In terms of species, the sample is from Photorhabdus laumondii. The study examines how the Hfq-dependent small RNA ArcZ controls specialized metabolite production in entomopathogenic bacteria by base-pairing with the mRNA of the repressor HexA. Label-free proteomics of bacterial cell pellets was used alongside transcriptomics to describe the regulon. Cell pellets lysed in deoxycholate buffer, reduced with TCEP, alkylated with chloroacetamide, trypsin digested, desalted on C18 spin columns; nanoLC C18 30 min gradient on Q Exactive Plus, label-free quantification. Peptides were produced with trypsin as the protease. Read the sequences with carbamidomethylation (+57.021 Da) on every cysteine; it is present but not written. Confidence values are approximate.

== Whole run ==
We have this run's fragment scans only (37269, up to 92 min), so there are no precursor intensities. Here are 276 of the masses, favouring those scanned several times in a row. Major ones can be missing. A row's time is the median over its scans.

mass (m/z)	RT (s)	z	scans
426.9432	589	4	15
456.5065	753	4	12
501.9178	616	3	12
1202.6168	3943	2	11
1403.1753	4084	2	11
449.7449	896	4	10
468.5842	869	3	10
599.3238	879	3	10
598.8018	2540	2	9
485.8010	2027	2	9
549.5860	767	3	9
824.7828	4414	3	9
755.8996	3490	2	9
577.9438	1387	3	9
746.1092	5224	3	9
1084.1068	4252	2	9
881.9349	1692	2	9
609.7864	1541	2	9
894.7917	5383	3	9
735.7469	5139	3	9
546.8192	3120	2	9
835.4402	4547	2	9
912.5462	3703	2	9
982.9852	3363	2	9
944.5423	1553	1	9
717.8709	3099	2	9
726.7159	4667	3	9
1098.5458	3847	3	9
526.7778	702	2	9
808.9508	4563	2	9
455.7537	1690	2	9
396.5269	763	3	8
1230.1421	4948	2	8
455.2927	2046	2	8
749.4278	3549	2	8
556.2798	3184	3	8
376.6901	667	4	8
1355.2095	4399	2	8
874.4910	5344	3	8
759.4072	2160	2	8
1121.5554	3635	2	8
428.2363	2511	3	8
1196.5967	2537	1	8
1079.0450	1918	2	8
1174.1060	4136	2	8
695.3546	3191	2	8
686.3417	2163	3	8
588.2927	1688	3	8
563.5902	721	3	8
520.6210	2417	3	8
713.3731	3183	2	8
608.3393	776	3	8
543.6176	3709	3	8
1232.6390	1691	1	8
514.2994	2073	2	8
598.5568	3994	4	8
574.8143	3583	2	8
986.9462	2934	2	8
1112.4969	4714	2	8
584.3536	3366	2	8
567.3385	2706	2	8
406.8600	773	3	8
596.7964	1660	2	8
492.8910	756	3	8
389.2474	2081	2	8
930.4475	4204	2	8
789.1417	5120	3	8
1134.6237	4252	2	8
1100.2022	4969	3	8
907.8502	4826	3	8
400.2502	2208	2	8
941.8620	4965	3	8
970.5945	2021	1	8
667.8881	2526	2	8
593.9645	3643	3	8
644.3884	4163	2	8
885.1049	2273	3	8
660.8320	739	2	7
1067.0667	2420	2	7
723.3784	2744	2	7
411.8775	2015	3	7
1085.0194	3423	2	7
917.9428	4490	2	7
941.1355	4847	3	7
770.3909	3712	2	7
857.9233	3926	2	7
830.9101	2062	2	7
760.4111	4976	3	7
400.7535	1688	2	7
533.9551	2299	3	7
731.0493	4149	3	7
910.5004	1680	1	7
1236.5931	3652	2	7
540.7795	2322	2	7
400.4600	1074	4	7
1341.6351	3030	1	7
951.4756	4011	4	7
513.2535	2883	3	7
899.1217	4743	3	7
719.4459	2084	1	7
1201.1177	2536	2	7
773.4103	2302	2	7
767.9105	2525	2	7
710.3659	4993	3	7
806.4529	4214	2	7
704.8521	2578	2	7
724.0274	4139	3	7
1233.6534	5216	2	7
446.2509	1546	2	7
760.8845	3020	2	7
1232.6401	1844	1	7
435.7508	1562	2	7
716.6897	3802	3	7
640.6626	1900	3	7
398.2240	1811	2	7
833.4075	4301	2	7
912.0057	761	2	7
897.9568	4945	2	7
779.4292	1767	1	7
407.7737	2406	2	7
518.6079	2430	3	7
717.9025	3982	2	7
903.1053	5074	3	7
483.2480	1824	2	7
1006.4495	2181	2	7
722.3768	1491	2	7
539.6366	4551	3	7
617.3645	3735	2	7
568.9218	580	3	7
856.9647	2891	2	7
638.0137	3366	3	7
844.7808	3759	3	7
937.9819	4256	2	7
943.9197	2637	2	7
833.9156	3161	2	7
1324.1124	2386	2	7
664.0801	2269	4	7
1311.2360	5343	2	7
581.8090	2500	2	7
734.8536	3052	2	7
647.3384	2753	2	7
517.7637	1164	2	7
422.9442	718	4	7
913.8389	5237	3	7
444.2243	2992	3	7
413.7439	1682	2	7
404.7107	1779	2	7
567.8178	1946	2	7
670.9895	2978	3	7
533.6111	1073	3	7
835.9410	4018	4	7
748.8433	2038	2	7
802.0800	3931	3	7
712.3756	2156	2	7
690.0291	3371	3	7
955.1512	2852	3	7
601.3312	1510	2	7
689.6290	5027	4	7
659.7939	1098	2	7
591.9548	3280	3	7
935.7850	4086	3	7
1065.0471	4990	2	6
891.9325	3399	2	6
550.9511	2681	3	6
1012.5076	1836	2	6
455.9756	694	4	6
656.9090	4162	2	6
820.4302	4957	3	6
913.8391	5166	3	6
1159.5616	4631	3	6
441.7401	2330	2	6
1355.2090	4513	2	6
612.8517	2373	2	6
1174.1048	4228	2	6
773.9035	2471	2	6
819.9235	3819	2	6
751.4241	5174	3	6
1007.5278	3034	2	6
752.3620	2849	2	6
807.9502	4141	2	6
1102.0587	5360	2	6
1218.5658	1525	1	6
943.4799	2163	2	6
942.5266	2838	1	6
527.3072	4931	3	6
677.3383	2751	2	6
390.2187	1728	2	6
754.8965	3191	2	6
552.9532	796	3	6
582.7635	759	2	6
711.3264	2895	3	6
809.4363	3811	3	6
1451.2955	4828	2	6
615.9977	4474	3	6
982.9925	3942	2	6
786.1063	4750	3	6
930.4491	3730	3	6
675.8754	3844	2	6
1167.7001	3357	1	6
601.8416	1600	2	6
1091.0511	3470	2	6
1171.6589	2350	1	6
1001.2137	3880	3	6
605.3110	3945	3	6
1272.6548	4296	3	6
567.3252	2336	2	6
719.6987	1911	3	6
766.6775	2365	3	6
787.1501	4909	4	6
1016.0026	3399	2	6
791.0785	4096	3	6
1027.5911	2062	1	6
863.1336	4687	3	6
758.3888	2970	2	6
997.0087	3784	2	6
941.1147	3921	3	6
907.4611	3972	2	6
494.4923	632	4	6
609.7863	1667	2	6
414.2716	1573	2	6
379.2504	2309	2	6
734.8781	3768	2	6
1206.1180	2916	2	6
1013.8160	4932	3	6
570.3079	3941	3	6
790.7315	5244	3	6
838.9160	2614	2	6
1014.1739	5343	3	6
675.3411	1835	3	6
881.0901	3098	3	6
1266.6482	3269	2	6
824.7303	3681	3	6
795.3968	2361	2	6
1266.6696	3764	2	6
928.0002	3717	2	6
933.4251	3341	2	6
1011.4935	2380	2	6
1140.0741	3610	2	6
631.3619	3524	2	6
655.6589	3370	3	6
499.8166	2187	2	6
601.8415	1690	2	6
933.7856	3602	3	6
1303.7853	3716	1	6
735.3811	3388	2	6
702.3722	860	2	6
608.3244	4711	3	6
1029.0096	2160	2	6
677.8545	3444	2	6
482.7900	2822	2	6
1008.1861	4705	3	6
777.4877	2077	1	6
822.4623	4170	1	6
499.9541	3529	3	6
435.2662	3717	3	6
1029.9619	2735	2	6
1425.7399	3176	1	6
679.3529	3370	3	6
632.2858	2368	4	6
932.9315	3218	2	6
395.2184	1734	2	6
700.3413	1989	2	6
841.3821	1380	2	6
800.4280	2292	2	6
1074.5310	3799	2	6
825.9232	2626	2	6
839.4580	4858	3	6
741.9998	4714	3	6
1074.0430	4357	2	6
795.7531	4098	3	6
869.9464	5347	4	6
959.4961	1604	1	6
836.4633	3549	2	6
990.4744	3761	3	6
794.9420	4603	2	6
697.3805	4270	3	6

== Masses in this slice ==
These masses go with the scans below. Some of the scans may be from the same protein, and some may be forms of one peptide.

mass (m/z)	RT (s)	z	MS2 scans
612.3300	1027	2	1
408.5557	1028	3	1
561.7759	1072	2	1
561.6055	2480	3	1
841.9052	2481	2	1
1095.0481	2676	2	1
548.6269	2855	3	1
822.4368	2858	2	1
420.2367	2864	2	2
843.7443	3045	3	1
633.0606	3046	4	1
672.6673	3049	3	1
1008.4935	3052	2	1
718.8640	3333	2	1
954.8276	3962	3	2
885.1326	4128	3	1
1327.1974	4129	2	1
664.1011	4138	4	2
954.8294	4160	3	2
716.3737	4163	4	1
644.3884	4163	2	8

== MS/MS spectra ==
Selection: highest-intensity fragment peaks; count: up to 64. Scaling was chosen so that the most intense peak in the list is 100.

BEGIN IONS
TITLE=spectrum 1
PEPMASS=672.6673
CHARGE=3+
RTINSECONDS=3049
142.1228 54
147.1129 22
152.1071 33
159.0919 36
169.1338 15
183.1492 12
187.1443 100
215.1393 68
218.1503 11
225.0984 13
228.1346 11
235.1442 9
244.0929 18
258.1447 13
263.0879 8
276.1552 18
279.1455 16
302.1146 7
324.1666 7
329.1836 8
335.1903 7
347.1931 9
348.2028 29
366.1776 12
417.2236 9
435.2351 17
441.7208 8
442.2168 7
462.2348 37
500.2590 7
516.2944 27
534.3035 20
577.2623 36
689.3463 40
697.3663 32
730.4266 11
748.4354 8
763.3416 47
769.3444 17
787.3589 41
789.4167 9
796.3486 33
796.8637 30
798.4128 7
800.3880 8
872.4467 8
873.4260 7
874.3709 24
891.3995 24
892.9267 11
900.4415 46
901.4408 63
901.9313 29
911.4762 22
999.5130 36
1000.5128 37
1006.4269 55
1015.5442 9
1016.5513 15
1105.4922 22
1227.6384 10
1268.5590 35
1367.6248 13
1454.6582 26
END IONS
Potential peptides: {"LTPIHSVYVDQWDWEK": "near certain, 99%"}
Source protein: Aspartate--ammonia ligase (asnA, Q7NA83)
Explained peaks: {"147.11": "y1", "276.16": "y2", "462.23": "y3", "577.26": "y4", "763.34": "y5", "891.40": "y6", "1006.43": "y7", "1105.49": "y8", "1268.56": "y9", "1367.62": "y10", "1454.66": "y11", "215.14": "b2", "748.44": "b7", "258.14": "y2-H2O", "874.37": "y6-NH3", "787.36": "y12-H2O++", "730.43": "b7-H2O", "187.14": "a2", "225.10": "int HS", "244.09": "int DQ", "302.11": "int WD", "324.17": "int HSV", "348.20": "int PIH", "435.24": "int PIHS", "534.30": "int PIHSV", "697.37": "int PIHSVY", "159.09": "imm. W"}
Probably co-isolated: DRVEDATLVLNVGDAVEAK, charge 3, m/z 672.02; its peaks: y2 218.15, y3 347.19, y7 689.35, b8 900.44, b9 999.51, y10 1015.54

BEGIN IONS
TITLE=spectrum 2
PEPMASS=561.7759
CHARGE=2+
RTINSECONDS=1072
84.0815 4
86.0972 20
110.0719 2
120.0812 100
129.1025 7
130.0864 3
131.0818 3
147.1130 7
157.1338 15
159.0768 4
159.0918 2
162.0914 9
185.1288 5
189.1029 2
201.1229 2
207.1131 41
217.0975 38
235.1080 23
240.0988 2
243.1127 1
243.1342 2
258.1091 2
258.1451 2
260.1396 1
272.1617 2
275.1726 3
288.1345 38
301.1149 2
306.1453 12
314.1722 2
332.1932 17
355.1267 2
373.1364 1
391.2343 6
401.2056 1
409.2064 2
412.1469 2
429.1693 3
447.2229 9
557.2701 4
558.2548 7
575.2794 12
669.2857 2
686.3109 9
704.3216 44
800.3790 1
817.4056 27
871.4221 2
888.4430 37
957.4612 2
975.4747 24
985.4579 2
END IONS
Potential peptides: {"FSAIEQDGQK": "near certain, 99%"}
Source protein: Outer-membrane lipoprotein carrier protein (lolA, Q7N6E9)
Explained peaks: {"147.11": "y1", "275.17": "y2", "332.19": "y3", "447.22": "y4", "575.28": "y5", "704.32": "y6", "817.41": "y7", "409.21": "y7++", "888.44": "y8", "975.47": "y9", "235.11": "b2", "306.15": "b3", "129.10": "y1-H2O", "130.09": "y1-NH3", "258.15": "y2-NH3", "557.27": "y5-H2O", "558.25": "y5-NH3", "686.31": "y6-H2O", "800.38": "y7-NH3", "871.42": "y8-NH3", "957.46": "y9-H2O", "217.10": "b2-H2O", "207.11": "a2", "131.08": "int SA-CO", "157.13": "int AI-CO", "159.08": "int SA", "185.13": "int AI", "240.10": "int EQ-H2O", "243.13": "int IE", "258.11": "int EQ", "272.16": "int SAI", "301.11": "int QDG", "314.17": "int AIE", "355.13": "int EQD-H2O", "373.14": "int EQD", "401.21": "int SAIE", "429.17": "int QDGQ", "84.08": "imm. K-NH3", "86.10": "imm. L/I", "120.08": "imm. F"}

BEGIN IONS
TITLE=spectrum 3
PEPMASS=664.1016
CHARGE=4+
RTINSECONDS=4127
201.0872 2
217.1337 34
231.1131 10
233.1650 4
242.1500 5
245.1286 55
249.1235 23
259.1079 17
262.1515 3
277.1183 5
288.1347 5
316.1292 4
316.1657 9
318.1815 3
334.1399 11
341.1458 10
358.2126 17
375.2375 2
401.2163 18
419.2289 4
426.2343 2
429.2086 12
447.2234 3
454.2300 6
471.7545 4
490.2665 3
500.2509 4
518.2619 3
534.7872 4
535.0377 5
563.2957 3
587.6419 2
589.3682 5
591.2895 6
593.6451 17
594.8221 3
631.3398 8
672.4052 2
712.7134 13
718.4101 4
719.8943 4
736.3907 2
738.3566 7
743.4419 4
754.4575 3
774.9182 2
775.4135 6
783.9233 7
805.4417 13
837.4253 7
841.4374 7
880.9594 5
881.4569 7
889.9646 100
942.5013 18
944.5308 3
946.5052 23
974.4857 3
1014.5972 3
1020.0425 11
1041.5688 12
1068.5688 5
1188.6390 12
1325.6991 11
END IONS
Potential peptides: {"EFGLAPFLPDQIHFVHSETLLSR": "near certain, 99%"}
Source protein: Aspartate--ammonia ligase (asnA, Q7NA83)
Explained peaks: {"262.15": "y2", "375.24": "y3", "589.37": "y5", "718.41": "y6", "805.44": "y7", "942.50": "y8", "471.75": "y8++", "1041.57": "y9", "1188.64": "y10", "594.82": "y10++", "1325.70": "y11", "719.89": "y12++", "783.92": "y13++", "841.44": "y14++", "889.96": "y15++", "593.65": "y15+++", "946.51": "y16++", "631.34": "y16+++", "1020.04": "y17++", "1068.57": "y18++", "712.71": "y18+++", "736.39": "y19+++", "277.12": "b2", "334.14": "b3", "447.22": "b4", "518.26": "b5", "358.21": "y3-NH3", "774.92": "y13-H2O++", "775.41": "y13-NH3++", "880.96": "y15-H2O++", "881.46": "y15-NH3++", "259.11": "b2-H2O", "316.13": "b3-H2O", "500.25": "b5-H2O", "249.12": "a2", "419.23": "a4", "490.27": "a5", "217.13": "int PF-CO", "245.13": "int PF", "316.17": "int APF", "318.18": "int FGL", "341.15": "int PDQ", "454.23": "int LPDQ", "591.29": "int PDQIH", "738.36": "int PDQIHF"}
Probably co-isolated: GIAAASLAAILEAR, charge 2, m/z 663.89; its peaks: b3 242.15, y6 672.41, y7 743.44, y10 1014.60

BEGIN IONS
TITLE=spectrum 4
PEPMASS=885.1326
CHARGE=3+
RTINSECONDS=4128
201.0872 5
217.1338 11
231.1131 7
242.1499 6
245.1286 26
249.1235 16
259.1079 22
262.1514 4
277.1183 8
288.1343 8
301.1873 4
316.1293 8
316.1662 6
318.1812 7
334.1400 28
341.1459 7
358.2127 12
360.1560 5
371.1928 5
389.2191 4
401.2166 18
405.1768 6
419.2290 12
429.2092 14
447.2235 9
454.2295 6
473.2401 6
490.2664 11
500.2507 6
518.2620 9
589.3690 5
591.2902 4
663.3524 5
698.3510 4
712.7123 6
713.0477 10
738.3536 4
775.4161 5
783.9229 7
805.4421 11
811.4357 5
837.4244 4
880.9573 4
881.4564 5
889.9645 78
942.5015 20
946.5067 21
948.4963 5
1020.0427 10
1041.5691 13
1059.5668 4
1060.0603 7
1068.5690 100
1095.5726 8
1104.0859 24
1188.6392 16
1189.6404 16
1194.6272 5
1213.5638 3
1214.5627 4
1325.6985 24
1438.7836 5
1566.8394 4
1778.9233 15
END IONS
Same neutral mass as scan 3, in a different charge state and at about the same time. Shared peaks include that scan's y9, y10, y11, y13++, y15++, y16++, y17++ and y18++.
Potential peptides: {"EFGLAPFLPDQIHFVHSETLLSR": "near certain, 99%"}
Source protein: Aspartate--ammonia ligase (asnA, Q7NA83)
Explained peaks: {"262.15": "y2", "589.37": "y5", "805.44": "y7", "942.50": "y8", "1041.57": "y9", "1188.64": "y10", "1325.70": "y11", "663.35": "y11++", "1438.78": "y12", "1566.84": "y13", "783.92": "y13++", "1778.92": "y15", "889.96": "y15++", "946.51": "y16++", "1020.04": "y17++", "1068.57": "y18++", "1104.09": "y19++", "277.12": "b2", "334.14": "b3", "447.22": "b4", "518.26": "b5", "358.21": "y3-NH3", "775.42": "y13-NH3++", "880.96": "y15-H2O++", "881.46": "y15-NH3++", "1059.57": "y18-H2O++", "1060.06": "y18-NH3++", "1095.57": "y19-NH3++", "259.11": "b2-H2O", "316.13": "b3-H2O", "429.21": "b4-H2O", "500.25": "b5-H2O", "249.12": "a2", "419.23": "a4", "490.27": "a5", "217.13": "int PF-CO", "242.15": "int QI", "245.13": "int PF", "316.17": "int APF", "318.18": "int FGL", "341.15": "int PDQ", "389.22": "int FGLA", "454.23": "int LPDQ", "473.24": "int FLPD", "591.29": "int PDQIH", "698.35": "int PFLPDQ", "738.35": "int PDQIHF", "1189.64": "y10 isotope"}

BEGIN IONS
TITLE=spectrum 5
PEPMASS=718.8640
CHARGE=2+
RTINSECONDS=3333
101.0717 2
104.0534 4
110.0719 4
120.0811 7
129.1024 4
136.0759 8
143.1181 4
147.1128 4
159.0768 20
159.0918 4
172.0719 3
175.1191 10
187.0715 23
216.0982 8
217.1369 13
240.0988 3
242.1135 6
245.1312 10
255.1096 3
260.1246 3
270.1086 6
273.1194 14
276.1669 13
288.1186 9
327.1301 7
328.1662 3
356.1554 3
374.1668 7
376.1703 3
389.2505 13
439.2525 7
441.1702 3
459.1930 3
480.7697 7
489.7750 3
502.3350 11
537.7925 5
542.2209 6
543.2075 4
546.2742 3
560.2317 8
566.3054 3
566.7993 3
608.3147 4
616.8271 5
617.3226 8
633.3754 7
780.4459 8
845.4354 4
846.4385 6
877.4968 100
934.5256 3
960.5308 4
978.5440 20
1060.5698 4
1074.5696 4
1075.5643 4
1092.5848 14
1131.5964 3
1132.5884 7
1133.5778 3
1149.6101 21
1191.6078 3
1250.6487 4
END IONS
Potential peptides: {"DATGNTPFMLITR": "near certain, 99%"}
Source protein: Outer-membrane lipoprotein carrier protein (lolA, Q7N6E9)
Explained peaks: {"175.12": "y1", "276.17": "y2", "389.25": "y3", "502.34": "y4", "633.38": "y5", "780.45": "y6", "877.50": "y7", "439.25": "y7++", "978.54": "y8", "489.78": "y8++", "1092.58": "y9", "1149.61": "y10", "1250.65": "y11", "187.07": "b2", "288.12": "b3", "560.23": "b6", "960.53": "y8-H2O", "480.77": "y8-H2O++", "1074.57": "y9-H2O", "1075.56": "y9-NH3", "537.79": "y9-H2O++", "1131.60": "y10-H2O", "1132.59": "y10-NH3", "566.31": "y10-H2O++", "566.80": "y10-NH3++", "616.83": "y11-H2O++", "617.32": "y11-NH3++", "270.11": "b3-H2O", "327.13": "b4-H2O", "441.17": "b5-H2O", "542.22": "b6-H2O", "543.21": "b6-NH3", "159.08": "a2", "260.12": "a3", "172.07": "int GN", "216.10": "int NT", "217.14": "int PF-CO", "245.13": "int PF", "255.11": "int TGN-H2O", "273.12": "int TGN", "374.17": "int TGNT", "376.17": "int PFM", "104.05": "imm. M", "120.08": "imm. F", "1133.58": "y10-NH3 isotope"}

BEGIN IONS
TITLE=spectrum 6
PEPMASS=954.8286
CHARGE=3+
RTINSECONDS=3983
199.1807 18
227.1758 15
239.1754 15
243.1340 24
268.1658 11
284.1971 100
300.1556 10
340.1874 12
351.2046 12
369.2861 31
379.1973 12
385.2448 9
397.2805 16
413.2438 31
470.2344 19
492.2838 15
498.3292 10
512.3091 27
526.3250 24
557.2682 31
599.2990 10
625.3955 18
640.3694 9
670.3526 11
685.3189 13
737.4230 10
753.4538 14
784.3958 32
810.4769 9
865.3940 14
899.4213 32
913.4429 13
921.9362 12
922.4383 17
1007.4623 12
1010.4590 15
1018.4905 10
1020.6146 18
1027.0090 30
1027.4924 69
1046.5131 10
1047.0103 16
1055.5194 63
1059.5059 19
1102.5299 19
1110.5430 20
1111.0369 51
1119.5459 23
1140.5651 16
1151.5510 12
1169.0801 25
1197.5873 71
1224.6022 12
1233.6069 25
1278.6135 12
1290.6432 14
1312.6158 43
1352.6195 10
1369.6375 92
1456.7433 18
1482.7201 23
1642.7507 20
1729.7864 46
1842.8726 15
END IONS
Potential peptides: {"LGLIEVQGPILSCLGDGIQDNLSGHEK": "near certain, 99%"}
Source protein: Aspartate--ammonia ligase (asnA, Q7NA83)
Explained peaks: {"470.23": "y4", "557.27": "y5", "670.35": "y6", "784.40": "y7", "899.42": "y8", "1027.49": "y9", "1140.57": "y10", "1197.59": "y11", "599.30": "y11++", "1312.62": "y12", "1369.64": "y13", "685.32": "y13++", "1482.72": "y14", "1642.75": "y15", "1729.79": "y16", "865.39": "y16++", "1842.87": "y17", "921.94": "y17++", "1027.01": "y19++", "1055.52": "y20++", "1119.55": "y21++", "1169.08": "y22++", "1233.61": "y23++", "284.20": "b3", "397.28": "b4", "526.33": "b5", "625.40": "b6", "753.45": "b7", "810.48": "b8", "1020.61": "b10", "1010.46": "y9-NH3", "1352.62": "y13-NH3", "1018.49": "y19-NH3++", "1046.51": "y20-H2O++", "1047.01": "y20-NH3++", "1110.54": "y21-H2O++", "1111.04": "y21-NH3++", "1224.60": "y23-H2O++", "369.29": "a4", "498.33": "a5", "199.18": "int LI-CO", "227.18": "int LI", "243.13": "int IE", "268.17": "int GPI", "413.24": "int GLIE", "922.44": "y17++ isotope"}

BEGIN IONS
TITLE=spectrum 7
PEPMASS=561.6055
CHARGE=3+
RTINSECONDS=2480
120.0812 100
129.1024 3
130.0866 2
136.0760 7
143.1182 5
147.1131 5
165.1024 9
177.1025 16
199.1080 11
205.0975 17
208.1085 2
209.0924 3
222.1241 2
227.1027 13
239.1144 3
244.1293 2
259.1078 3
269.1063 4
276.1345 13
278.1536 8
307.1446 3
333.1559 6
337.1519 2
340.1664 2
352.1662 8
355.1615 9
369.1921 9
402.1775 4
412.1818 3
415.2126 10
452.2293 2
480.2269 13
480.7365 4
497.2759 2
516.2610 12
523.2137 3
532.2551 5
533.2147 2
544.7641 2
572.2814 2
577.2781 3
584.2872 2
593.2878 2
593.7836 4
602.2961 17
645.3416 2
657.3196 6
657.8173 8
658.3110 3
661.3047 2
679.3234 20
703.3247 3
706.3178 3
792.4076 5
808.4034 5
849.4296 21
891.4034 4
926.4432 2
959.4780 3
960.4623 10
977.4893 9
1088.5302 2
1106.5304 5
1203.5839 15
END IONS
Potential peptides: {"FGFQPEQGLYTHMK": "near certain, 99%"}
Source protein: Aspartate--ammonia ligase (asnA, Q7NA83)
Explained peaks: {"147.11": "y1", "278.15": "y2", "415.21": "y3", "208.11": "y3++", "516.26": "y4", "679.32": "y5", "340.17": "y5++", "792.41": "y6", "849.43": "y7", "977.49": "y8", "1106.53": "y9", "1203.58": "y10", "602.30": "y10++", "205.10": "b2", "352.17": "b3", "480.23": "b4", "577.28": "b5", "706.32": "b6", "891.40": "b8", "703.32": "b12++", "129.10": "y1-H2O", "130.09": "y1-NH3", "959.48": "y8-H2O", "960.46": "y8-NH3", "480.74": "y8-NH3++", "1088.53": "y9-H2O", "544.76": "y9-H2O++", "593.29": "y10-H2O++", "593.78": "y10-NH3++", "657.32": "y11-H2O++", "657.82": "y11-NH3++", "177.10": "a2", "452.23": "a4", "199.11": "int PE-CO", "209.09": "int PE-H2O", "227.10": "int PE", "239.11": "int TH", "269.11": "int HM", "276.13": "int FQ", "333.16": "int GFQ", "337.15": "int QPE-H2O", "355.16": "int QPE", "402.18": "int YTH", "412.18": "int PEQG", "533.21": "int YTHM", "120.08": "imm. F", "136.08": "imm. Y", "658.31": "y11-NH3++ isotope"}

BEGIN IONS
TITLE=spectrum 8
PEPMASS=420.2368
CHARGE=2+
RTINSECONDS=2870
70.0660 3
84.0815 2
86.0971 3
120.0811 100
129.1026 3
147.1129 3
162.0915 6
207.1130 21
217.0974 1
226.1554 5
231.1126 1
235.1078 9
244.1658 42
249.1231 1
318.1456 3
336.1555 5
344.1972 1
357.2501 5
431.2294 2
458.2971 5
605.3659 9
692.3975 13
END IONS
Potential peptides: {"FSFTLPK": "near certain, 99%"}
Source protein: Outer-membrane lipoprotein carrier protein (lolA, Q7N6E9)
Explained peaks: {"147.11": "y1", "244.17": "y2", "357.25": "y3", "458.30": "y4", "605.37": "y5", "692.40": "y6", "235.11": "b2", "129.10": "y1-H2O", "226.16": "y2-H2O", "217.10": "b2-H2O", "207.11": "a2", "231.11": "int FT-H2O", "249.12": "int FT", "318.15": "int SFT-H2O", "336.16": "int SFT", "70.07": "imm. P", "84.08": "imm. K-NH3", "86.10": "imm. L/I", "120.08": "imm. F"}

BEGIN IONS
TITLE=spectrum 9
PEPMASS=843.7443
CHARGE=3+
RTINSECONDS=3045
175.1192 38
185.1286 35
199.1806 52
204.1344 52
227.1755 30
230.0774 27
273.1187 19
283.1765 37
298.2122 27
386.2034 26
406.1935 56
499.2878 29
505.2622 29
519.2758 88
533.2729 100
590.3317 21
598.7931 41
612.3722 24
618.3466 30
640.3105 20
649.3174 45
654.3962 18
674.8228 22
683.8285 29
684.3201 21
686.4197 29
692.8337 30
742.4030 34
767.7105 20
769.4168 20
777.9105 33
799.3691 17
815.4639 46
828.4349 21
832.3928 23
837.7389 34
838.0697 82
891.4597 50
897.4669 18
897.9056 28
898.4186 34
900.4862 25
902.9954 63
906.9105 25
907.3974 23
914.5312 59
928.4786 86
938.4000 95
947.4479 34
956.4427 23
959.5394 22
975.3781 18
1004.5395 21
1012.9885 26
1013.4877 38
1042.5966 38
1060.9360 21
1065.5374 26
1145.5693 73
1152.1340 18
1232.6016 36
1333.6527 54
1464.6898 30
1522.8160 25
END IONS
Potential peptides: {"RPNLFNWHMTSPDESVLVSDGK": "near certain, 99%"}
Source protein: Outer-membrane lipoprotein carrier protein (lolA, Q7N6E9)
Explained peaks: {"204.13": "y2", "406.19": "y4", "505.26": "y5", "618.35": "y6", "1145.57": "y11", "1232.60": "y12", "1333.65": "y13", "1464.69": "y14", "742.40": "b6", "928.48": "b7", "1065.54": "b8", "533.27": "b8++", "598.79": "b9++", "649.32": "b10++", "692.83": "b11++", "906.91": "b15++", "956.44": "b16++", "1012.99": "b17++", "640.31": "b10-H2O++", "683.83": "b11-H2O++", "684.32": "b11-NH3++", "897.91": "b15-H2O++", "947.45": "b16-H2O++", "900.49": "a7", "837.74": "prec-H2O+++", "838.07": "prec-NH3+++", "898.42": "b15-H2O++ isotope", "907.40": "b15++ isotope", "1013.49": "b17++ isotope"}
Probably co-isolated: NDYDQTHTPMFHQVEGLIIDR, charge 3, m/z 843.73; its peaks: y1 175.12, b2 230.08, y6 686.42, y7 815.46, y8 914.53, b8 975.38, y9 1042.60

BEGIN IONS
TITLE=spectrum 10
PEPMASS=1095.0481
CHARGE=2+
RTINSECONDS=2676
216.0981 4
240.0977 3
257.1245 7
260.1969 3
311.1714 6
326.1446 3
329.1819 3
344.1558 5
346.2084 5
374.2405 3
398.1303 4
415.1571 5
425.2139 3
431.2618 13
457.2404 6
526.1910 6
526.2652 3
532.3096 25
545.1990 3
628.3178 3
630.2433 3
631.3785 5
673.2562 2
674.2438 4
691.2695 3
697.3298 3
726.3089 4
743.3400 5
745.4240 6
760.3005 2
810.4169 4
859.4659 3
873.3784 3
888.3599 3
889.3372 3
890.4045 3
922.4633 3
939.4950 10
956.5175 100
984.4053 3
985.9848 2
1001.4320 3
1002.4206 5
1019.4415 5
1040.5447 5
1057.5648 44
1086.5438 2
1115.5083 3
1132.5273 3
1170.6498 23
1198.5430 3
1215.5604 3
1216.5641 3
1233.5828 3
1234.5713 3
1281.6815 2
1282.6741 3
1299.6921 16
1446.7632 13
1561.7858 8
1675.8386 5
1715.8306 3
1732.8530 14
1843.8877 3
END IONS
Potential peptides: {"ISQQGNDFELTPNNVTGNLK": "near certain, 99%"}
Source protein: Outer-membrane lipoprotein carrier protein (lolA, Q7N6E9)
Explained peaks: {"260.20": "y2", "374.24": "y3", "431.26": "y4", "532.31": "y5", "631.38": "y6", "745.42": "y7", "859.47": "y8", "956.52": "y9", "1057.56": "y10", "1170.65": "y11", "1299.69": "y12", "1446.76": "y13", "1561.79": "y14", "1675.84": "y15", "1732.85": "y16", "329.18": "b3", "457.24": "b4", "743.34": "b7", "890.40": "b8", "1019.44": "b9", "1132.53": "b10", "1233.58": "b11", "939.50": "y9-NH3", "1040.54": "y10-NH3", "1281.68": "y12-H2O", "1282.67": "y12-NH3", "1715.83": "y16-NH3", "1843.89": "y17-NH3", "985.98": "y18-H2O++", "311.17": "b3-H2O", "726.31": "b7-NH3", "873.38": "b8-NH3", "1001.43": "b9-H2O", "1002.42": "b9-NH3", "1115.51": "b10-NH3", "1215.56": "b11-H2O", "1086.54": "prec-NH3++", "216.10": "int SQ", "257.12": "int QQ", "326.14": "int PNN", "344.16": "int SQQ", "415.16": "int QGND", "425.21": "int PNNV", "526.27": "int PNNVT", "1216.56": "b11-H2O isotope", "1234.57": "b11 isotope"}

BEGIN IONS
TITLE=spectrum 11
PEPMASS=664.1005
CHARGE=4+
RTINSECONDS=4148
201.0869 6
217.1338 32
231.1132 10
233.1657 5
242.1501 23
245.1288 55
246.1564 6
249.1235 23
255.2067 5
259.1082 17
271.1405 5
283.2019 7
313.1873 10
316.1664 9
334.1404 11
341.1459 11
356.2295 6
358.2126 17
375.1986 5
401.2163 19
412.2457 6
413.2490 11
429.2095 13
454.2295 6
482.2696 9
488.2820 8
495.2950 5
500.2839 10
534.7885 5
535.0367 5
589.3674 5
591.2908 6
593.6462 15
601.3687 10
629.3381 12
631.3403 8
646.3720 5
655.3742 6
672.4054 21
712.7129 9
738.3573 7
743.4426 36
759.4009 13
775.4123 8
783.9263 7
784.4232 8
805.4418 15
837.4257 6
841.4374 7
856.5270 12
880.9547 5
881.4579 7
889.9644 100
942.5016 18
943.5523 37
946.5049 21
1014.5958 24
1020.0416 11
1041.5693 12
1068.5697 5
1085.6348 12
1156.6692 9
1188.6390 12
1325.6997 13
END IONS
Same neutral mass as scan 4, at another charge and at about the same time. Shared peaks include that scan's y9, y10, y11, y13++, y15++, y16++, y17++ and y18++.
Potential peptides: {"EFGLAPFLPDQIHFVHSETLLSR": "near certain, 99%"}
Source protein: Aspartate--ammonia ligase (asnA, Q7NA83)
Explained peaks: {"589.37": "y5", "805.44": "y7", "942.50": "y8", "1041.57": "y9", "1188.64": "y10", "1325.70": "y11", "783.93": "y13++", "841.44": "y14++", "889.96": "y15++", "593.65": "y15+++", "946.50": "y16++", "631.34": "y16+++", "1020.04": "y17++", "1068.57": "y18++", "712.71": "y18+++", "334.14": "b3", "358.21": "y3-NH3", "775.41": "y13-NH3++", "880.95": "y15-H2O++", "881.46": "y15-NH3++", "259.11": "b2-H2O", "429.21": "b4-H2O", "249.12": "a2", "217.13": "int PF-CO", "245.13": "int PF", "316.17": "int APF", "341.15": "int PDQ", "454.23": "int LPDQ", "591.29": "int PDQIH", "738.36": "int PDQIHF", "784.42": "y13++ isotope"}
Probably co-isolated: GIAAASLAAILEAR, charge 2, m/z 663.89; its peaks: b3 242.15, y2 246.16, b4 313.19, y3 375.20, y4 488.28, y5 601.37, b8 655.37, y6 672.41, y7 743.44, y8 856.53, y9 943.55, y10 1014.60, y11 1085.63, y12 1156.67

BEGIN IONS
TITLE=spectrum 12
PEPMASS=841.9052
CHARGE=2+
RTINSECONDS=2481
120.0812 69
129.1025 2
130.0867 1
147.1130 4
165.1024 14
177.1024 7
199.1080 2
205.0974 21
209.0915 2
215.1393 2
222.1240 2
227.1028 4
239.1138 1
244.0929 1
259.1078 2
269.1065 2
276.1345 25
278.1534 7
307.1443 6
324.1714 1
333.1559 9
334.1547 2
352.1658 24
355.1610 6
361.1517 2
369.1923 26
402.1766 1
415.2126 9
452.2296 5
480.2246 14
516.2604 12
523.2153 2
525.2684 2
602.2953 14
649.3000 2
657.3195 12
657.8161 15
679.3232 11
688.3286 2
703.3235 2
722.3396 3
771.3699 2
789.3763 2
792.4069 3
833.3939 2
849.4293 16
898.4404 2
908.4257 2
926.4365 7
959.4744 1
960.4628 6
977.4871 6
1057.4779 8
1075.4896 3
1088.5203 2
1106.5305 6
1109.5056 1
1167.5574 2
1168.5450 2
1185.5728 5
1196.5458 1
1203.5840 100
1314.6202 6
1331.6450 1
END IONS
Same neutral mass as scan 7, at another charge and at about the same time. Recurring here: scan 7's y4, y5, y6, y7, y8, y9, y10 and y10++.
Potential peptides: {"FGFQPEQGLYTHMK": "near certain, 99%"}
Source protein: Aspartate--ammonia ligase (asnA, Q7NA83)
Explained peaks: {"147.11": "y1", "278.15": "y2", "415.21": "y3", "516.26": "y4", "679.32": "y5", "792.41": "y6", "849.43": "y7", "977.49": "y8", "1106.53": "y9", "1203.58": "y10", "602.30": "y10++", "1331.65": "y11", "205.10": "b2", "352.17": "b3", "480.22": "b4", "1167.56": "b10", "129.10": "y1-H2O", "130.09": "y1-NH3", "959.47": "y8-H2O", "960.46": "y8-NH3", "1088.52": "y9-H2O", "1185.57": "y10-H2O", "1314.62": "y11-NH3", "657.32": "y11-H2O++", "657.82": "y11-NH3++", "334.15": "b3-H2O", "177.10": "a2", "324.17": "a3", "452.23": "a4", "833.39": "prec-NH3++", "199.11": "int PE-CO", "209.09": "int PE-H2O", "227.10": "int PE", "239.11": "int TH", "269.11": "int HM", "276.13": "int FQ", "333.16": "int GFQ", "355.16": "int QPE", "402.18": "int YTH", "525.27": "int PEQGL", "688.33": "int PEQGLY", "120.08": "imm. F", "1168.55": "b10 isotope"}

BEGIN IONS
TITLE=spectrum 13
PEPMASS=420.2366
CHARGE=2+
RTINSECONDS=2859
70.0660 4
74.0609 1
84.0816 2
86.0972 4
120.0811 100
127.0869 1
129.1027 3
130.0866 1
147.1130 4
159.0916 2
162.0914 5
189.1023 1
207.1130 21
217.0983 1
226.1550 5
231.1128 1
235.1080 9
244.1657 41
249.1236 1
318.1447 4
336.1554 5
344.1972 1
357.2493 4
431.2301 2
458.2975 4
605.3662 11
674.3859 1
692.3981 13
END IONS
The same precursor as scan 8 and at about the same time. Shared peaks include that scan's b2, y1, y2, y3, y4, y5 and y6.
Potential peptides: {"FSFTLPK": "near certain, 99%"}
Source protein: Outer-membrane lipoprotein carrier protein (lolA, Q7N6E9)
Explained peaks: {"147.11": "y1", "244.17": "y2", "357.25": "y3", "458.30": "y4", "605.37": "y5", "692.40": "y6", "235.11": "b2", "129.10": "y1-H2O", "130.09": "y1-NH3", "226.16": "y2-H2O", "674.39": "y6-H2O", "217.10": "b2-H2O", "207.11": "a2", "231.11": "int FT-H2O", "249.12": "int FT", "318.14": "int SFT-H2O", "336.16": "int SFT", "70.07": "imm. P", "74.06": "imm. T", "84.08": "imm. K-NH3", "86.10": "imm. L/I", "120.08": "imm. F"}

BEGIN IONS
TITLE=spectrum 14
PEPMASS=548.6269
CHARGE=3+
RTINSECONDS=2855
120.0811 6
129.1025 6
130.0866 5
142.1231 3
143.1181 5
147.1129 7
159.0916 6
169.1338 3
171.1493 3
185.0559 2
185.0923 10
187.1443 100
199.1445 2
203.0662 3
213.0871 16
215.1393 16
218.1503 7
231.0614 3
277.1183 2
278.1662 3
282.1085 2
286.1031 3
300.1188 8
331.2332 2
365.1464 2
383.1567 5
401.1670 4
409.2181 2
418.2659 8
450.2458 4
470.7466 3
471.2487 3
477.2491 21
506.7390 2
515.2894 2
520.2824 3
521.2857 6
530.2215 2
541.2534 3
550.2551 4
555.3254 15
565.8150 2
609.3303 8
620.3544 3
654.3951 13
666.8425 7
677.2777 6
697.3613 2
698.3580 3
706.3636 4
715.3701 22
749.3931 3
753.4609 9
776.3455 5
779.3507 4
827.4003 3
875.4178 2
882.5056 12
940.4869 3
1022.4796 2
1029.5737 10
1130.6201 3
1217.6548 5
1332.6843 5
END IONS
Potential peptides: {"TLPDSTFEVVHSLAK": "near certain, 99%"}
Source protein: Aspartate--ammonia ligase (asnA, Q7NA83)
Explained peaks: {"147.11": "y1", "218.15": "y2", "331.23": "y3", "418.27": "y4", "555.33": "y5", "278.17": "y5++", "654.40": "y6", "753.46": "y7", "882.51": "y8", "1029.57": "y9", "515.29": "y9++", "1130.62": "y10", "565.82": "y10++", "1217.65": "y11", "609.33": "y11++", "1332.68": "y12", "666.84": "y12++", "715.37": "y13++", "477.25": "y13+++", "215.14": "b2", "129.10": "y1-H2O", "130.09": "y1-NH3", "706.36": "y13-H2O++", "187.14": "a2", "171.15": "int VV-CO", "185.06": "int DS-H2O", "185.09": "int PD-CO", "199.14": "int VV", "203.07": "int DS", "213.09": "int PD", "277.12": "int FE", "282.11": "int PDS-H2O", "300.12": "int PDS", "401.17": "int PDST", "409.22": "int HSLA", "677.28": "int PDSTFE", "120.08": "imm. F"}
Probably co-isolated: HLPQDMGIEVAFAGR, charge 3, m/z 547.61; its peaks: y4 450.25, y5 521.29, y6 620.35, y7 749.39, b7 779.35

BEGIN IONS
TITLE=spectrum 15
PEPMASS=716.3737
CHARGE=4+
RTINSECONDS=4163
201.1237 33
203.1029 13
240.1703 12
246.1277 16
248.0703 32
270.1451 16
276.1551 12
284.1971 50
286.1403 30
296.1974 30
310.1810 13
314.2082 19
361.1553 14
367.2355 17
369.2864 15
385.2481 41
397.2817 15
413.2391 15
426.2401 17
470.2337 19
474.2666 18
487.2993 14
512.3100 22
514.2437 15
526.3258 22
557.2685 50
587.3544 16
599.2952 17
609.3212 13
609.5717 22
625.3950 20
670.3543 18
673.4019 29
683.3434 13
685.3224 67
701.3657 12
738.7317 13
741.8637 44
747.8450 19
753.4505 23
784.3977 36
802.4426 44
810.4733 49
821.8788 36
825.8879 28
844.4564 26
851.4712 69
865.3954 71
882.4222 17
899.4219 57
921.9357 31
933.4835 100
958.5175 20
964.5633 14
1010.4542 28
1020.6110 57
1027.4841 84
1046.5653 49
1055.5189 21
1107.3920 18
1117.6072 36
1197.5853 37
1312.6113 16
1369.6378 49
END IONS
The same neutral mass as scan 6, in a different charge state, but 3 min later. Recurring here: scan 6's y11, y11++, y12, y13, y13++, y16++, y17++ and y20++.
Potential peptides: {"LGLIEVQGPILSCLGDGIQDNLSGHEK": "near certain, 99%"}
Source protein: Aspartate--ammonia ligase (asnA, Q7NA83)
Explained peaks: {"276.16": "y2", "470.23": "y4", "557.27": "y5", "670.35": "y6", "784.40": "y7", "899.42": "y8", "1027.48": "y9", "514.24": "y9++", "1197.59": "y11", "599.30": "y11++", "1312.61": "y12", "1369.64": "y13", "685.32": "y13++", "741.86": "y14++", "821.88": "y15++", "865.40": "y16++", "921.94": "y17++", "1055.52": "y20++", "284.20": "b3", "397.28": "b4", "526.33": "b5", "625.40": "b6", "753.45": "b7", "810.47": "b8", "1020.61": "b10", "1010.45": "y9-NH3", "369.29": "a4", "248.07": "int SC", "286.14": "int LGD", "361.16": "int LSC", "413.24": "int GLIE"}
Probably co-isolated: LSIAIMESVLQAR, charge 2, m/z 715.91; its peaks: b2 201.12, b3 314.21, b4 385.25, y4 487.30, y6 673.40, y7 802.44, y8 933.48, y9 1046.57, y10 1117.61

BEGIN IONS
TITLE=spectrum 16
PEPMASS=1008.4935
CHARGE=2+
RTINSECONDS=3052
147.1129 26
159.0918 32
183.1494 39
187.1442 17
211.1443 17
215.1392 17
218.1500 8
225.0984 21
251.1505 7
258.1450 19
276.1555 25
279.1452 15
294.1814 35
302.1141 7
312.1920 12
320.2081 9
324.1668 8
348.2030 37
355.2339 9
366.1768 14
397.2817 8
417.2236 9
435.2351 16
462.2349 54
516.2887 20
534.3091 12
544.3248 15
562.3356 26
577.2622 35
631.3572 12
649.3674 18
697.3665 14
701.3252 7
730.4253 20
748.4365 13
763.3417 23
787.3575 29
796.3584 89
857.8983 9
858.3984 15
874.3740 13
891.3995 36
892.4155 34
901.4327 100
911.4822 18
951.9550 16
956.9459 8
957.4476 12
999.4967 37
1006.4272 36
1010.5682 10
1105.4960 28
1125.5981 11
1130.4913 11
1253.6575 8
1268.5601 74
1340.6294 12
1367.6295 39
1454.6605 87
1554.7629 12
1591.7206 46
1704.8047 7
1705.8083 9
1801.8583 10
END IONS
Same neutral mass as scan 1, in a different charge state and at about the same time. Recurring here: scan 1's y4, y5, y6, y7, y8, y9, y10 and y11.
Potential peptides: {"LTPIHSVYVDQWDWEK": "near certain, 99%"}
Source protein: Aspartate--ammonia ligase (asnA, Q7NA83)
Explained peaks: {"147.11": "y1", "276.16": "y2", "462.23": "y3", "577.26": "y4", "763.34": "y5", "891.40": "y6", "1006.43": "y7", "1105.50": "y8", "1268.56": "y9", "1367.63": "y10", "1454.66": "y11", "1591.72": "y12", "796.36": "y12++", "1704.80": "y13", "1801.86": "y14", "901.43": "y14++", "951.96": "y15++", "215.14": "b2", "312.19": "b3", "562.34": "b5", "649.37": "b6", "748.44": "b7", "1010.57": "b9", "1125.60": "b10", "1253.66": "b11", "1554.76": "b13", "258.15": "y2-H2O", "874.37": "y6-NH3", "787.36": "y12-H2O++", "294.18": "b3-H2O", "544.32": "b5-H2O", "631.36": "b6-H2O", "730.43": "b7-H2O", "187.14": "a2", "999.50": "prec-H2O++", "183.15": "int PI-CO", "211.14": "int PI", "225.10": "int HS", "251.15": "int IH", "302.11": "int WD", "324.17": "int HSV", "348.20": "int PIH", "435.24": "int PIHS", "534.31": "int PIHSV", "697.37": "int PIHSVY", "159.09": "imm. W", "892.42": "y6 isotope", "1705.81": "y13 isotope"}

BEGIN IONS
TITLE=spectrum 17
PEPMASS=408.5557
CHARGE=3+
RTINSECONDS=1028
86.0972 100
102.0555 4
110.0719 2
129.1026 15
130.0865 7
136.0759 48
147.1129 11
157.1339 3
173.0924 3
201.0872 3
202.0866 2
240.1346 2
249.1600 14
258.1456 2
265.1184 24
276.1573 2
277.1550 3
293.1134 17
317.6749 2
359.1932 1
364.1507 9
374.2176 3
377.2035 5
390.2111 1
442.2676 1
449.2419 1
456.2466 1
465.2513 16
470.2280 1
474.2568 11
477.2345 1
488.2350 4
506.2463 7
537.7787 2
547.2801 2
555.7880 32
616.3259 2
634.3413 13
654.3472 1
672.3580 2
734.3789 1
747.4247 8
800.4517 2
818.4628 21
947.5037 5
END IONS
Potential peptides: {"IYEAIKETEK": "near certain, 99%"}
Source protein: Aspartate--ammonia ligase (asnA, Q7NA83)
Explained peaks: {"147.11": "y1", "276.16": "y2", "377.20": "y3", "506.25": "y4", "634.34": "y5", "317.67": "y5++", "747.42": "y6", "374.22": "y6++", "818.46": "y7", "947.50": "y8", "474.26": "y8++", "555.79": "y9++", "277.16": "b2", "477.23": "b4", "129.10": "y1-H2O", "130.09": "y1-NH3", "258.15": "y2-H2O", "359.19": "y3-H2O", "488.24": "y4-H2O", "616.33": "y5-H2O", "800.45": "y7-H2O", "465.25": "y8-H2O++", "547.28": "y9-NH3++", "249.16": "a2", "449.24": "a4", "173.09": "int EA-CO", "201.09": "int EA", "265.12": "int YE-CO", "293.11": "int YE", "364.15": "int YEA", "442.27": "int EAIK", "86.10": "imm. L/I", "102.06": "imm. E", "136.08": "imm. Y"}

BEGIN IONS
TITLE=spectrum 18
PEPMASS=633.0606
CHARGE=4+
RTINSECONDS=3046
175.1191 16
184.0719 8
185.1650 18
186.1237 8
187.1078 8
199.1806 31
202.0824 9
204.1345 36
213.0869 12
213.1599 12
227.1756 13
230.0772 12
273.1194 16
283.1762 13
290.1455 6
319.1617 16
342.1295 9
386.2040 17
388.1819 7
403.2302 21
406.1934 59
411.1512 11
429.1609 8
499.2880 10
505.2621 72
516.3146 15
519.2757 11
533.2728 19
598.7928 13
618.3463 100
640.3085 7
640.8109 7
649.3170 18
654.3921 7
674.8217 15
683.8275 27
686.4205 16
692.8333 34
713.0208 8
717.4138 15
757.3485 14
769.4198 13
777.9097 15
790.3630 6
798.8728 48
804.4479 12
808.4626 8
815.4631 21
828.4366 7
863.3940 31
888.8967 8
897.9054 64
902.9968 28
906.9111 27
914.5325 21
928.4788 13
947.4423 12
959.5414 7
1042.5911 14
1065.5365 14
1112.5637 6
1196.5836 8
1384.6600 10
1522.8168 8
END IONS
Same neutral mass as scan 9, in a different charge state and at about the same time. Shared peaks include scan 9's b9++, b10++, b11++, b15++, y2, y4, y5 and y6.
Potential peptides: {"RPNLFNWHMTSPDESVLVSDGK": "near certain, 99%"}
Source protein: Outer-membrane lipoprotein carrier protein (lolA, Q7N6E9)
Explained peaks: {"204.13": "y2", "319.16": "y3", "406.19": "y4", "505.26": "y5", "618.35": "y6", "717.41": "y7", "804.45": "y8", "928.48": "b7", "1065.54": "b8", "533.27": "b8++", "1196.58": "b9", "598.79": "b9++", "649.32": "b10++", "1384.66": "b11", "692.83": "b11++", "798.87": "b13++", "863.39": "b14++", "906.91": "b15++", "186.12": "y2-H2O", "187.11": "y2-NH3", "388.18": "y4-H2O", "640.31": "b10-H2O++", "683.83": "b11-H2O++", "790.36": "b13-NH3++", "897.91": "b15-H2O++", "947.44": "b16-H2O++", "185.17": "int VL-CO", "213.09": "int PD", "213.16": "int VL", "342.13": "int PDE", "429.16": "int SPDE", "640.81": "b10-H2O++ isotope"}
Probably co-isolated: NDYDQTHTPMFHQVEGLIIDR, charge 4, m/z 633.05; its peaks: y1 175.12, b2 230.08, y2 290.15, y3 403.23, y4 516.31, y6 686.42, y7 815.46, y8 914.53, y9 1042.59

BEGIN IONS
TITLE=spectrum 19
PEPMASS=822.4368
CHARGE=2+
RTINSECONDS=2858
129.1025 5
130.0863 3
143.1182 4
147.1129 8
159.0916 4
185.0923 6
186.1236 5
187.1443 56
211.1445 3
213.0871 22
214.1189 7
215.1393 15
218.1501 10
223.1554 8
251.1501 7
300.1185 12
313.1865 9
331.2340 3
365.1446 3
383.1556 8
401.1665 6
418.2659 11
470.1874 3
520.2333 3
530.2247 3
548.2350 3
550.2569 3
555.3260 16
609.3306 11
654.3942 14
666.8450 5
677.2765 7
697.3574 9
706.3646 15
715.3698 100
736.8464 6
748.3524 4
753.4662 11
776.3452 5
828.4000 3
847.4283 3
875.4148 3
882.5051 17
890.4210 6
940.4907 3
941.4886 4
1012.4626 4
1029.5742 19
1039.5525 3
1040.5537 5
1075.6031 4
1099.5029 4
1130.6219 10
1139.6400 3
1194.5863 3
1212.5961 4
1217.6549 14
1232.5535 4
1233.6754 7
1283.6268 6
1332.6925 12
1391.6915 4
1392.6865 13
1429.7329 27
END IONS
Same neutral mass as scan 14, at another charge and at about the same time. Shared peaks include that scan's y8, y9, y10, y11, y11++, y12, y12++ and y13++.
Potential peptides: {"TLPDSTFEVVHSLAK": "near certain, 99%"}
Source protein: Aspartate--ammonia ligase (asnA, Q7NA83)
Explained peaks: {"147.11": "y1", "218.15": "y2", "331.23": "y3", "418.27": "y4", "555.33": "y5", "654.39": "y6", "753.47": "y7", "882.51": "y8", "1029.57": "y9", "1130.62": "y10", "1217.65": "y11", "609.33": "y11++", "1332.69": "y12", "666.85": "y12++", "1429.73": "y13", "715.37": "y13++", "215.14": "b2", "129.10": "y1-H2O", "130.09": "y1-NH3", "706.36": "y13-H2O++", "187.14": "a2", "185.09": "int PD-CO", "211.14": "int LP", "213.09": "int PD", "300.12": "int PDS", "401.17": "int PDST", "548.24": "int PDSTF", "677.28": "int PDSTFE"}

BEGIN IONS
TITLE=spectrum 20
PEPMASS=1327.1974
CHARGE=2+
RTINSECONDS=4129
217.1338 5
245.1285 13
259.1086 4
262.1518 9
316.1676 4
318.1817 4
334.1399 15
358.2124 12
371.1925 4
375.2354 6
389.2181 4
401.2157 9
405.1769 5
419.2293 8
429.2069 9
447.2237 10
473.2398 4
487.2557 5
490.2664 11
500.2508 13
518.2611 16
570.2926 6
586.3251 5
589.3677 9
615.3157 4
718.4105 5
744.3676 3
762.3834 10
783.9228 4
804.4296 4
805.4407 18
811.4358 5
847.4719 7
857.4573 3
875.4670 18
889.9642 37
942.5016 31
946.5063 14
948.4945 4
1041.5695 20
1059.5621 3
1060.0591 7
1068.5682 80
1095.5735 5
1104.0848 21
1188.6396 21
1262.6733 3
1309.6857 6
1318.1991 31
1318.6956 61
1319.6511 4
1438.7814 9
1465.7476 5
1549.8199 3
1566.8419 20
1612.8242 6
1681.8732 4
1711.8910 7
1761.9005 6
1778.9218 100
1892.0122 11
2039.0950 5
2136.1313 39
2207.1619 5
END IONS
The same neutral mass as scan 3, at another charge and at about the same time. Shared peaks include scan 3's y7, y8, y9, y10, y13++, y15++, y16++ and y18++.
Potential peptides: {"EFGLAPFLPDQIHFVHSETLLSR": "near certain, 99%"}
Source protein: Aspartate--ammonia ligase (asnA, Q7NA83)
Explained peaks: {"262.15": "y2", "375.24": "y3", "589.37": "y5", "718.41": "y6", "805.44": "y7", "942.50": "y8", "1041.57": "y9", "1188.64": "y10", "1438.78": "y12", "1566.84": "y13", "783.92": "y13++", "1681.87": "y14", "1778.92": "y15", "889.96": "y15++", "1892.01": "y16", "946.51": "y16++", "2136.13": "y18", "1068.57": "y18++", "2207.16": "y19", "1104.08": "y19++", "1262.67": "y22++", "334.14": "b3", "447.22": "b4", "518.26": "b5", "615.32": "b6", "762.38": "b7", "875.47": "b8", "1465.75": "b13", "1612.82": "b14", "1711.89": "b15", "358.21": "y3-NH3", "1549.82": "y13-NH3", "1761.90": "y15-NH3", "1059.56": "y18-H2O++", "1060.06": "y18-NH3++", "1095.57": "y19-NH3++", "259.11": "b2-H2O", "500.25": "b5-H2O", "744.37": "b7-H2O", "857.46": "b8-H2O", "419.23": "a4", "490.27": "a5", "847.47": "a8", "1318.20": "prec-H2O++", "217.13": "int PF-CO", "245.13": "int PF", "316.17": "int APF", "318.18": "int FGL", "389.22": "int FGLA", "473.24": "int FLPD", "570.29": "int PFLPD", "1318.70": "prec-H2O++ isotope"}

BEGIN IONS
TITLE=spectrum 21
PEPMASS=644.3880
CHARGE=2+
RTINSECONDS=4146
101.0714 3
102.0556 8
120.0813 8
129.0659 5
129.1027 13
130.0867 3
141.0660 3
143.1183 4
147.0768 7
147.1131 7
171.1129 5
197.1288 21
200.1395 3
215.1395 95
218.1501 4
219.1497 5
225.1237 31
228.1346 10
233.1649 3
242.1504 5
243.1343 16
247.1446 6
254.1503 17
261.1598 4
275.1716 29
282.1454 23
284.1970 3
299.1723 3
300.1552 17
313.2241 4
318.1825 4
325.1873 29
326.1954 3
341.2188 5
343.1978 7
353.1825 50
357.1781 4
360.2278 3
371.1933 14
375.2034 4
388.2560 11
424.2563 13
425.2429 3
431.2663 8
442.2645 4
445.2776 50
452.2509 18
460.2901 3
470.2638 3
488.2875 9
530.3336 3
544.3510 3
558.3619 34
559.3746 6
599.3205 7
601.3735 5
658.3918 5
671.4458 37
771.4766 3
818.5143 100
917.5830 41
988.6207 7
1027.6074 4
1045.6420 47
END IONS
Potential peptides: {"ELGAVFLIGIGAK": "near certain, 99%"}
Source protein: Aspartate--ammonia ligase (asnA, Q7NA83)
Explained peaks: {"147.11": "y1", "218.15": "y2", "275.17": "y3", "388.26": "y4", "445.28": "y5", "558.36": "y6", "671.45": "y7", "818.51": "y8", "917.58": "y9", "988.62": "y10", "1045.64": "y11", "243.13": "b2", "300.16": "b3", "371.19": "b4", "470.26": "b5", "129.10": "y1-H2O", "130.09": "y1-NH3", "200.14": "y2-H2O", "225.12": "b2-H2O", "282.15": "b3-H2O", "353.18": "b4-H2O", "452.25": "b5-H2O", "599.32": "b6-H2O", "102.06": "a1", "215.14": "a2", "343.20": "a4", "442.26": "a5", "101.07": "int GA-CO", "129.07": "int GA", "143.12": "int LG-CO", "171.11": "int LG", "219.15": "int VF-CO", "228.13": "int GAV", "233.16": "int FL-CO", "242.15": "int LGA", "247.14": "int VF", "261.16": "int FL", "284.20": "int LIG", "299.17": "int GIGA", "318.18": "int AVF", "341.22": "int LGAV", "360.23": "int VFL", "375.20": "int GAVF", "431.27": "int AVFL", "120.08": "imm. F", "559.37": "y6 isotope"}

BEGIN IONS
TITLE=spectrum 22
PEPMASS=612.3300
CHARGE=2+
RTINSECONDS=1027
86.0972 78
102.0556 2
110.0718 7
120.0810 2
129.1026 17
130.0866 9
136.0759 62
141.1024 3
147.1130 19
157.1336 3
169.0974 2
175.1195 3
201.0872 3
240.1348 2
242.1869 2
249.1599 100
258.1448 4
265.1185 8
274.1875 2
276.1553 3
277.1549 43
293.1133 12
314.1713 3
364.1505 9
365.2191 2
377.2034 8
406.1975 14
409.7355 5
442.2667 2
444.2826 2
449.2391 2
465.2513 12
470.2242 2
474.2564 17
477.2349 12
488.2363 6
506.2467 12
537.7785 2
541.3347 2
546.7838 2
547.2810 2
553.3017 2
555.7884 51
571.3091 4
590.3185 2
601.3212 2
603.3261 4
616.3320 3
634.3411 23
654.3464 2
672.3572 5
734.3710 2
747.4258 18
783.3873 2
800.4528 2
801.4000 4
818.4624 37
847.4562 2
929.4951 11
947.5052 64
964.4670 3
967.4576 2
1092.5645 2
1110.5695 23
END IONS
The same neutral mass as scan 17, in a different charge state and at about the same time. Shared peaks include scan 17's y3, y4, y5, y6, y7, y8, y8++ and y9++.
Potential peptides: {"IYEAIKETEK": "near certain, 99%"}
Source protein: Aspartate--ammonia ligase (asnA, Q7NA83)
Explained peaks: {"147.11": "y1", "276.16": "y2", "377.20": "y3", "506.25": "y4", "634.34": "y5", "747.43": "y6", "818.46": "y7", "409.74": "y7++", "947.51": "y8", "474.26": "y8++", "1110.57": "y9", "555.79": "y9++", "277.15": "b2", "406.20": "b3", "477.23": "b4", "590.32": "b5", "847.46": "b7", "129.10": "y1-H2O", "130.09": "y1-NH3", "258.14": "y2-H2O", "488.24": "y4-H2O", "616.33": "y5-H2O", "800.45": "y7-H2O", "929.50": "y8-H2O", "465.25": "y8-H2O++", "1092.56": "y9-H2O", "546.78": "y9-H2O++", "249.16": "a2", "449.24": "a4", "603.33": "prec-H2O++", "201.09": "int EA", "242.19": "int IK", "265.12": "int YE-CO", "293.11": "int YE", "314.17": "int EAI", "364.15": "int YEA", "442.27": "int EAIK", "86.10": "imm. L/I", "102.06": "imm. E", "136.08": "imm. Y", "547.28": "y9-H2O++ isotope"}

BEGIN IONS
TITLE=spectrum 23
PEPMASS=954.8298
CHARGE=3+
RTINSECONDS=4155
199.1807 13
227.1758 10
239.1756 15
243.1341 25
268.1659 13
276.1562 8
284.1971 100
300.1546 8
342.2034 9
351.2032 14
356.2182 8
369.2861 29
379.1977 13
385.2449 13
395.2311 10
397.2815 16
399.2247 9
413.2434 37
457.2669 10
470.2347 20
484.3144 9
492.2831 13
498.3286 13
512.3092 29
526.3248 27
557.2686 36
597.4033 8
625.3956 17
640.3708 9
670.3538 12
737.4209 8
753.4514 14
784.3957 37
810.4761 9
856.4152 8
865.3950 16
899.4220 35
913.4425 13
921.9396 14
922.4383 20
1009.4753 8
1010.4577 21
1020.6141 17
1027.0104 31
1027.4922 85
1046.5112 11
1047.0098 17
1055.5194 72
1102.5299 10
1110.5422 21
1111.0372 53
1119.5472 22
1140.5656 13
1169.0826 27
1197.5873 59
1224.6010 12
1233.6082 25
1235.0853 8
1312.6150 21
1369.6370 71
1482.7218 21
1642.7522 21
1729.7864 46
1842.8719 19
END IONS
The same neutral mass as scan 15, in a different charge state and at about the same time. Shared peaks include that scan's y8, y9, y11, y12, y13, y16++, y17++ and y20++.
Potential peptides: {"LGLIEVQGPILSCLGDGIQDNLSGHEK": "near certain, 99%"}
Source protein: Aspartate--ammonia ligase (asnA, Q7NA83)
Explained peaks: {"276.16": "y2", "470.23": "y4", "557.27": "y5", "670.35": "y6", "784.40": "y7", "899.42": "y8", "1027.49": "y9", "1140.57": "y10", "1197.59": "y11", "1312.62": "y12", "1369.64": "y13", "1482.72": "y14", "1642.75": "y15", "1729.79": "y16", "865.40": "y16++", "1842.87": "y17", "921.94": "y17++", "1027.01": "y19++", "1055.52": "y20++", "1119.55": "y21++", "1169.08": "y22++", "1233.61": "y23++", "284.20": "b3", "397.28": "b4", "526.32": "b5", "625.40": "b6", "753.45": "b7", "810.48": "b8", "1020.61": "b10", "1009.48": "y9-H2O", "1010.46": "y9-NH3", "1046.51": "y20-H2O++", "1047.01": "y20-NH3++", "1110.54": "y21-H2O++", "1111.04": "y21-NH3++", "1224.60": "y23-H2O++", "369.29": "a4", "498.33": "a5", "597.40": "a6", "199.18": "int LI-CO", "227.18": "int LI", "243.13": "int IE", "268.17": "int GPI", "342.20": "int IEV", "356.22": "int LIE", "413.24": "int GLIE", "922.44": "y17++ isotope"}

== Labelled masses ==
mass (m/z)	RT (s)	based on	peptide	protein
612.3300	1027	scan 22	IYEAIKETEK	asnA
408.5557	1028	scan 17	IYEAIKETEK	asnA
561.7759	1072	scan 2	FSAIEQDGQK	lolA
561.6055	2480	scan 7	FGFQPEQGLYTHMK	asnA
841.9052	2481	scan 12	FGFQPEQGLYTHMK	asnA
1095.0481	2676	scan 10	ISQQGNDFELTPNNVTGNLK	lolA
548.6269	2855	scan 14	TLPDSTFEVVHSLAK	asnA
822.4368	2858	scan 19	TLPDSTFEVVHSLAK	asnA
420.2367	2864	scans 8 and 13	FSFTLPK	lolA
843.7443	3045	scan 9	RPNLFNWHMTSPDESVLVSDGK	lolA
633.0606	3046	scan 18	RPNLFNWHMTSPDESVLVSDGK	lolA
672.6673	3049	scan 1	LTPIHSVYVDQWDWEK	asnA
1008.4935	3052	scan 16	LTPIHSVYVDQWDWEK	asnA
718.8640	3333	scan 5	DATGNTPFMLITR	lolA
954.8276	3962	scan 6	LGLIEVQGPILSCLGDGIQDNLSGHEK	asnA
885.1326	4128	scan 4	EFGLAPFLPDQIHFVHSETLLSR	asnA
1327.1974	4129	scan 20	EFGLAPFLPDQIHFVHSETLLSR	asnA
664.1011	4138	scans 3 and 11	EFGLAPFLPDQIHFVHSETLLSR	asnA
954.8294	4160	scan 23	LGLIEVQGPILSCLGDGIQDNLSGHEK	asnA
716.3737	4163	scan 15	LGLIEVQGPILSCLGDGIQDNLSGHEK	asnA
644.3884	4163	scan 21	ELGAVFLIGIGAK	asnA

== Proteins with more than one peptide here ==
- Scans 1, 3, 4, 6, 7, 11, 12, 14, 15, 16, 17, 19, 20, 21, 22 and 23: 7 peptides of Aspartate--ammonia ligase (asnA, Q7NA83). These scans cover residues 27-53, 61-75, 84-97, 106-121, 140-149, 154-176 and 192-204 of its 330 residues.
- Scans 2, 5, 8, 9, 10, 13 and 18: 5 peptides of Outer-membrane lipoprotein carrier protein (lolA, Q7N6E9). These scans cover residues 64-85, 104-116, 127-146, 161-170 and 188-194 of its 203 residues.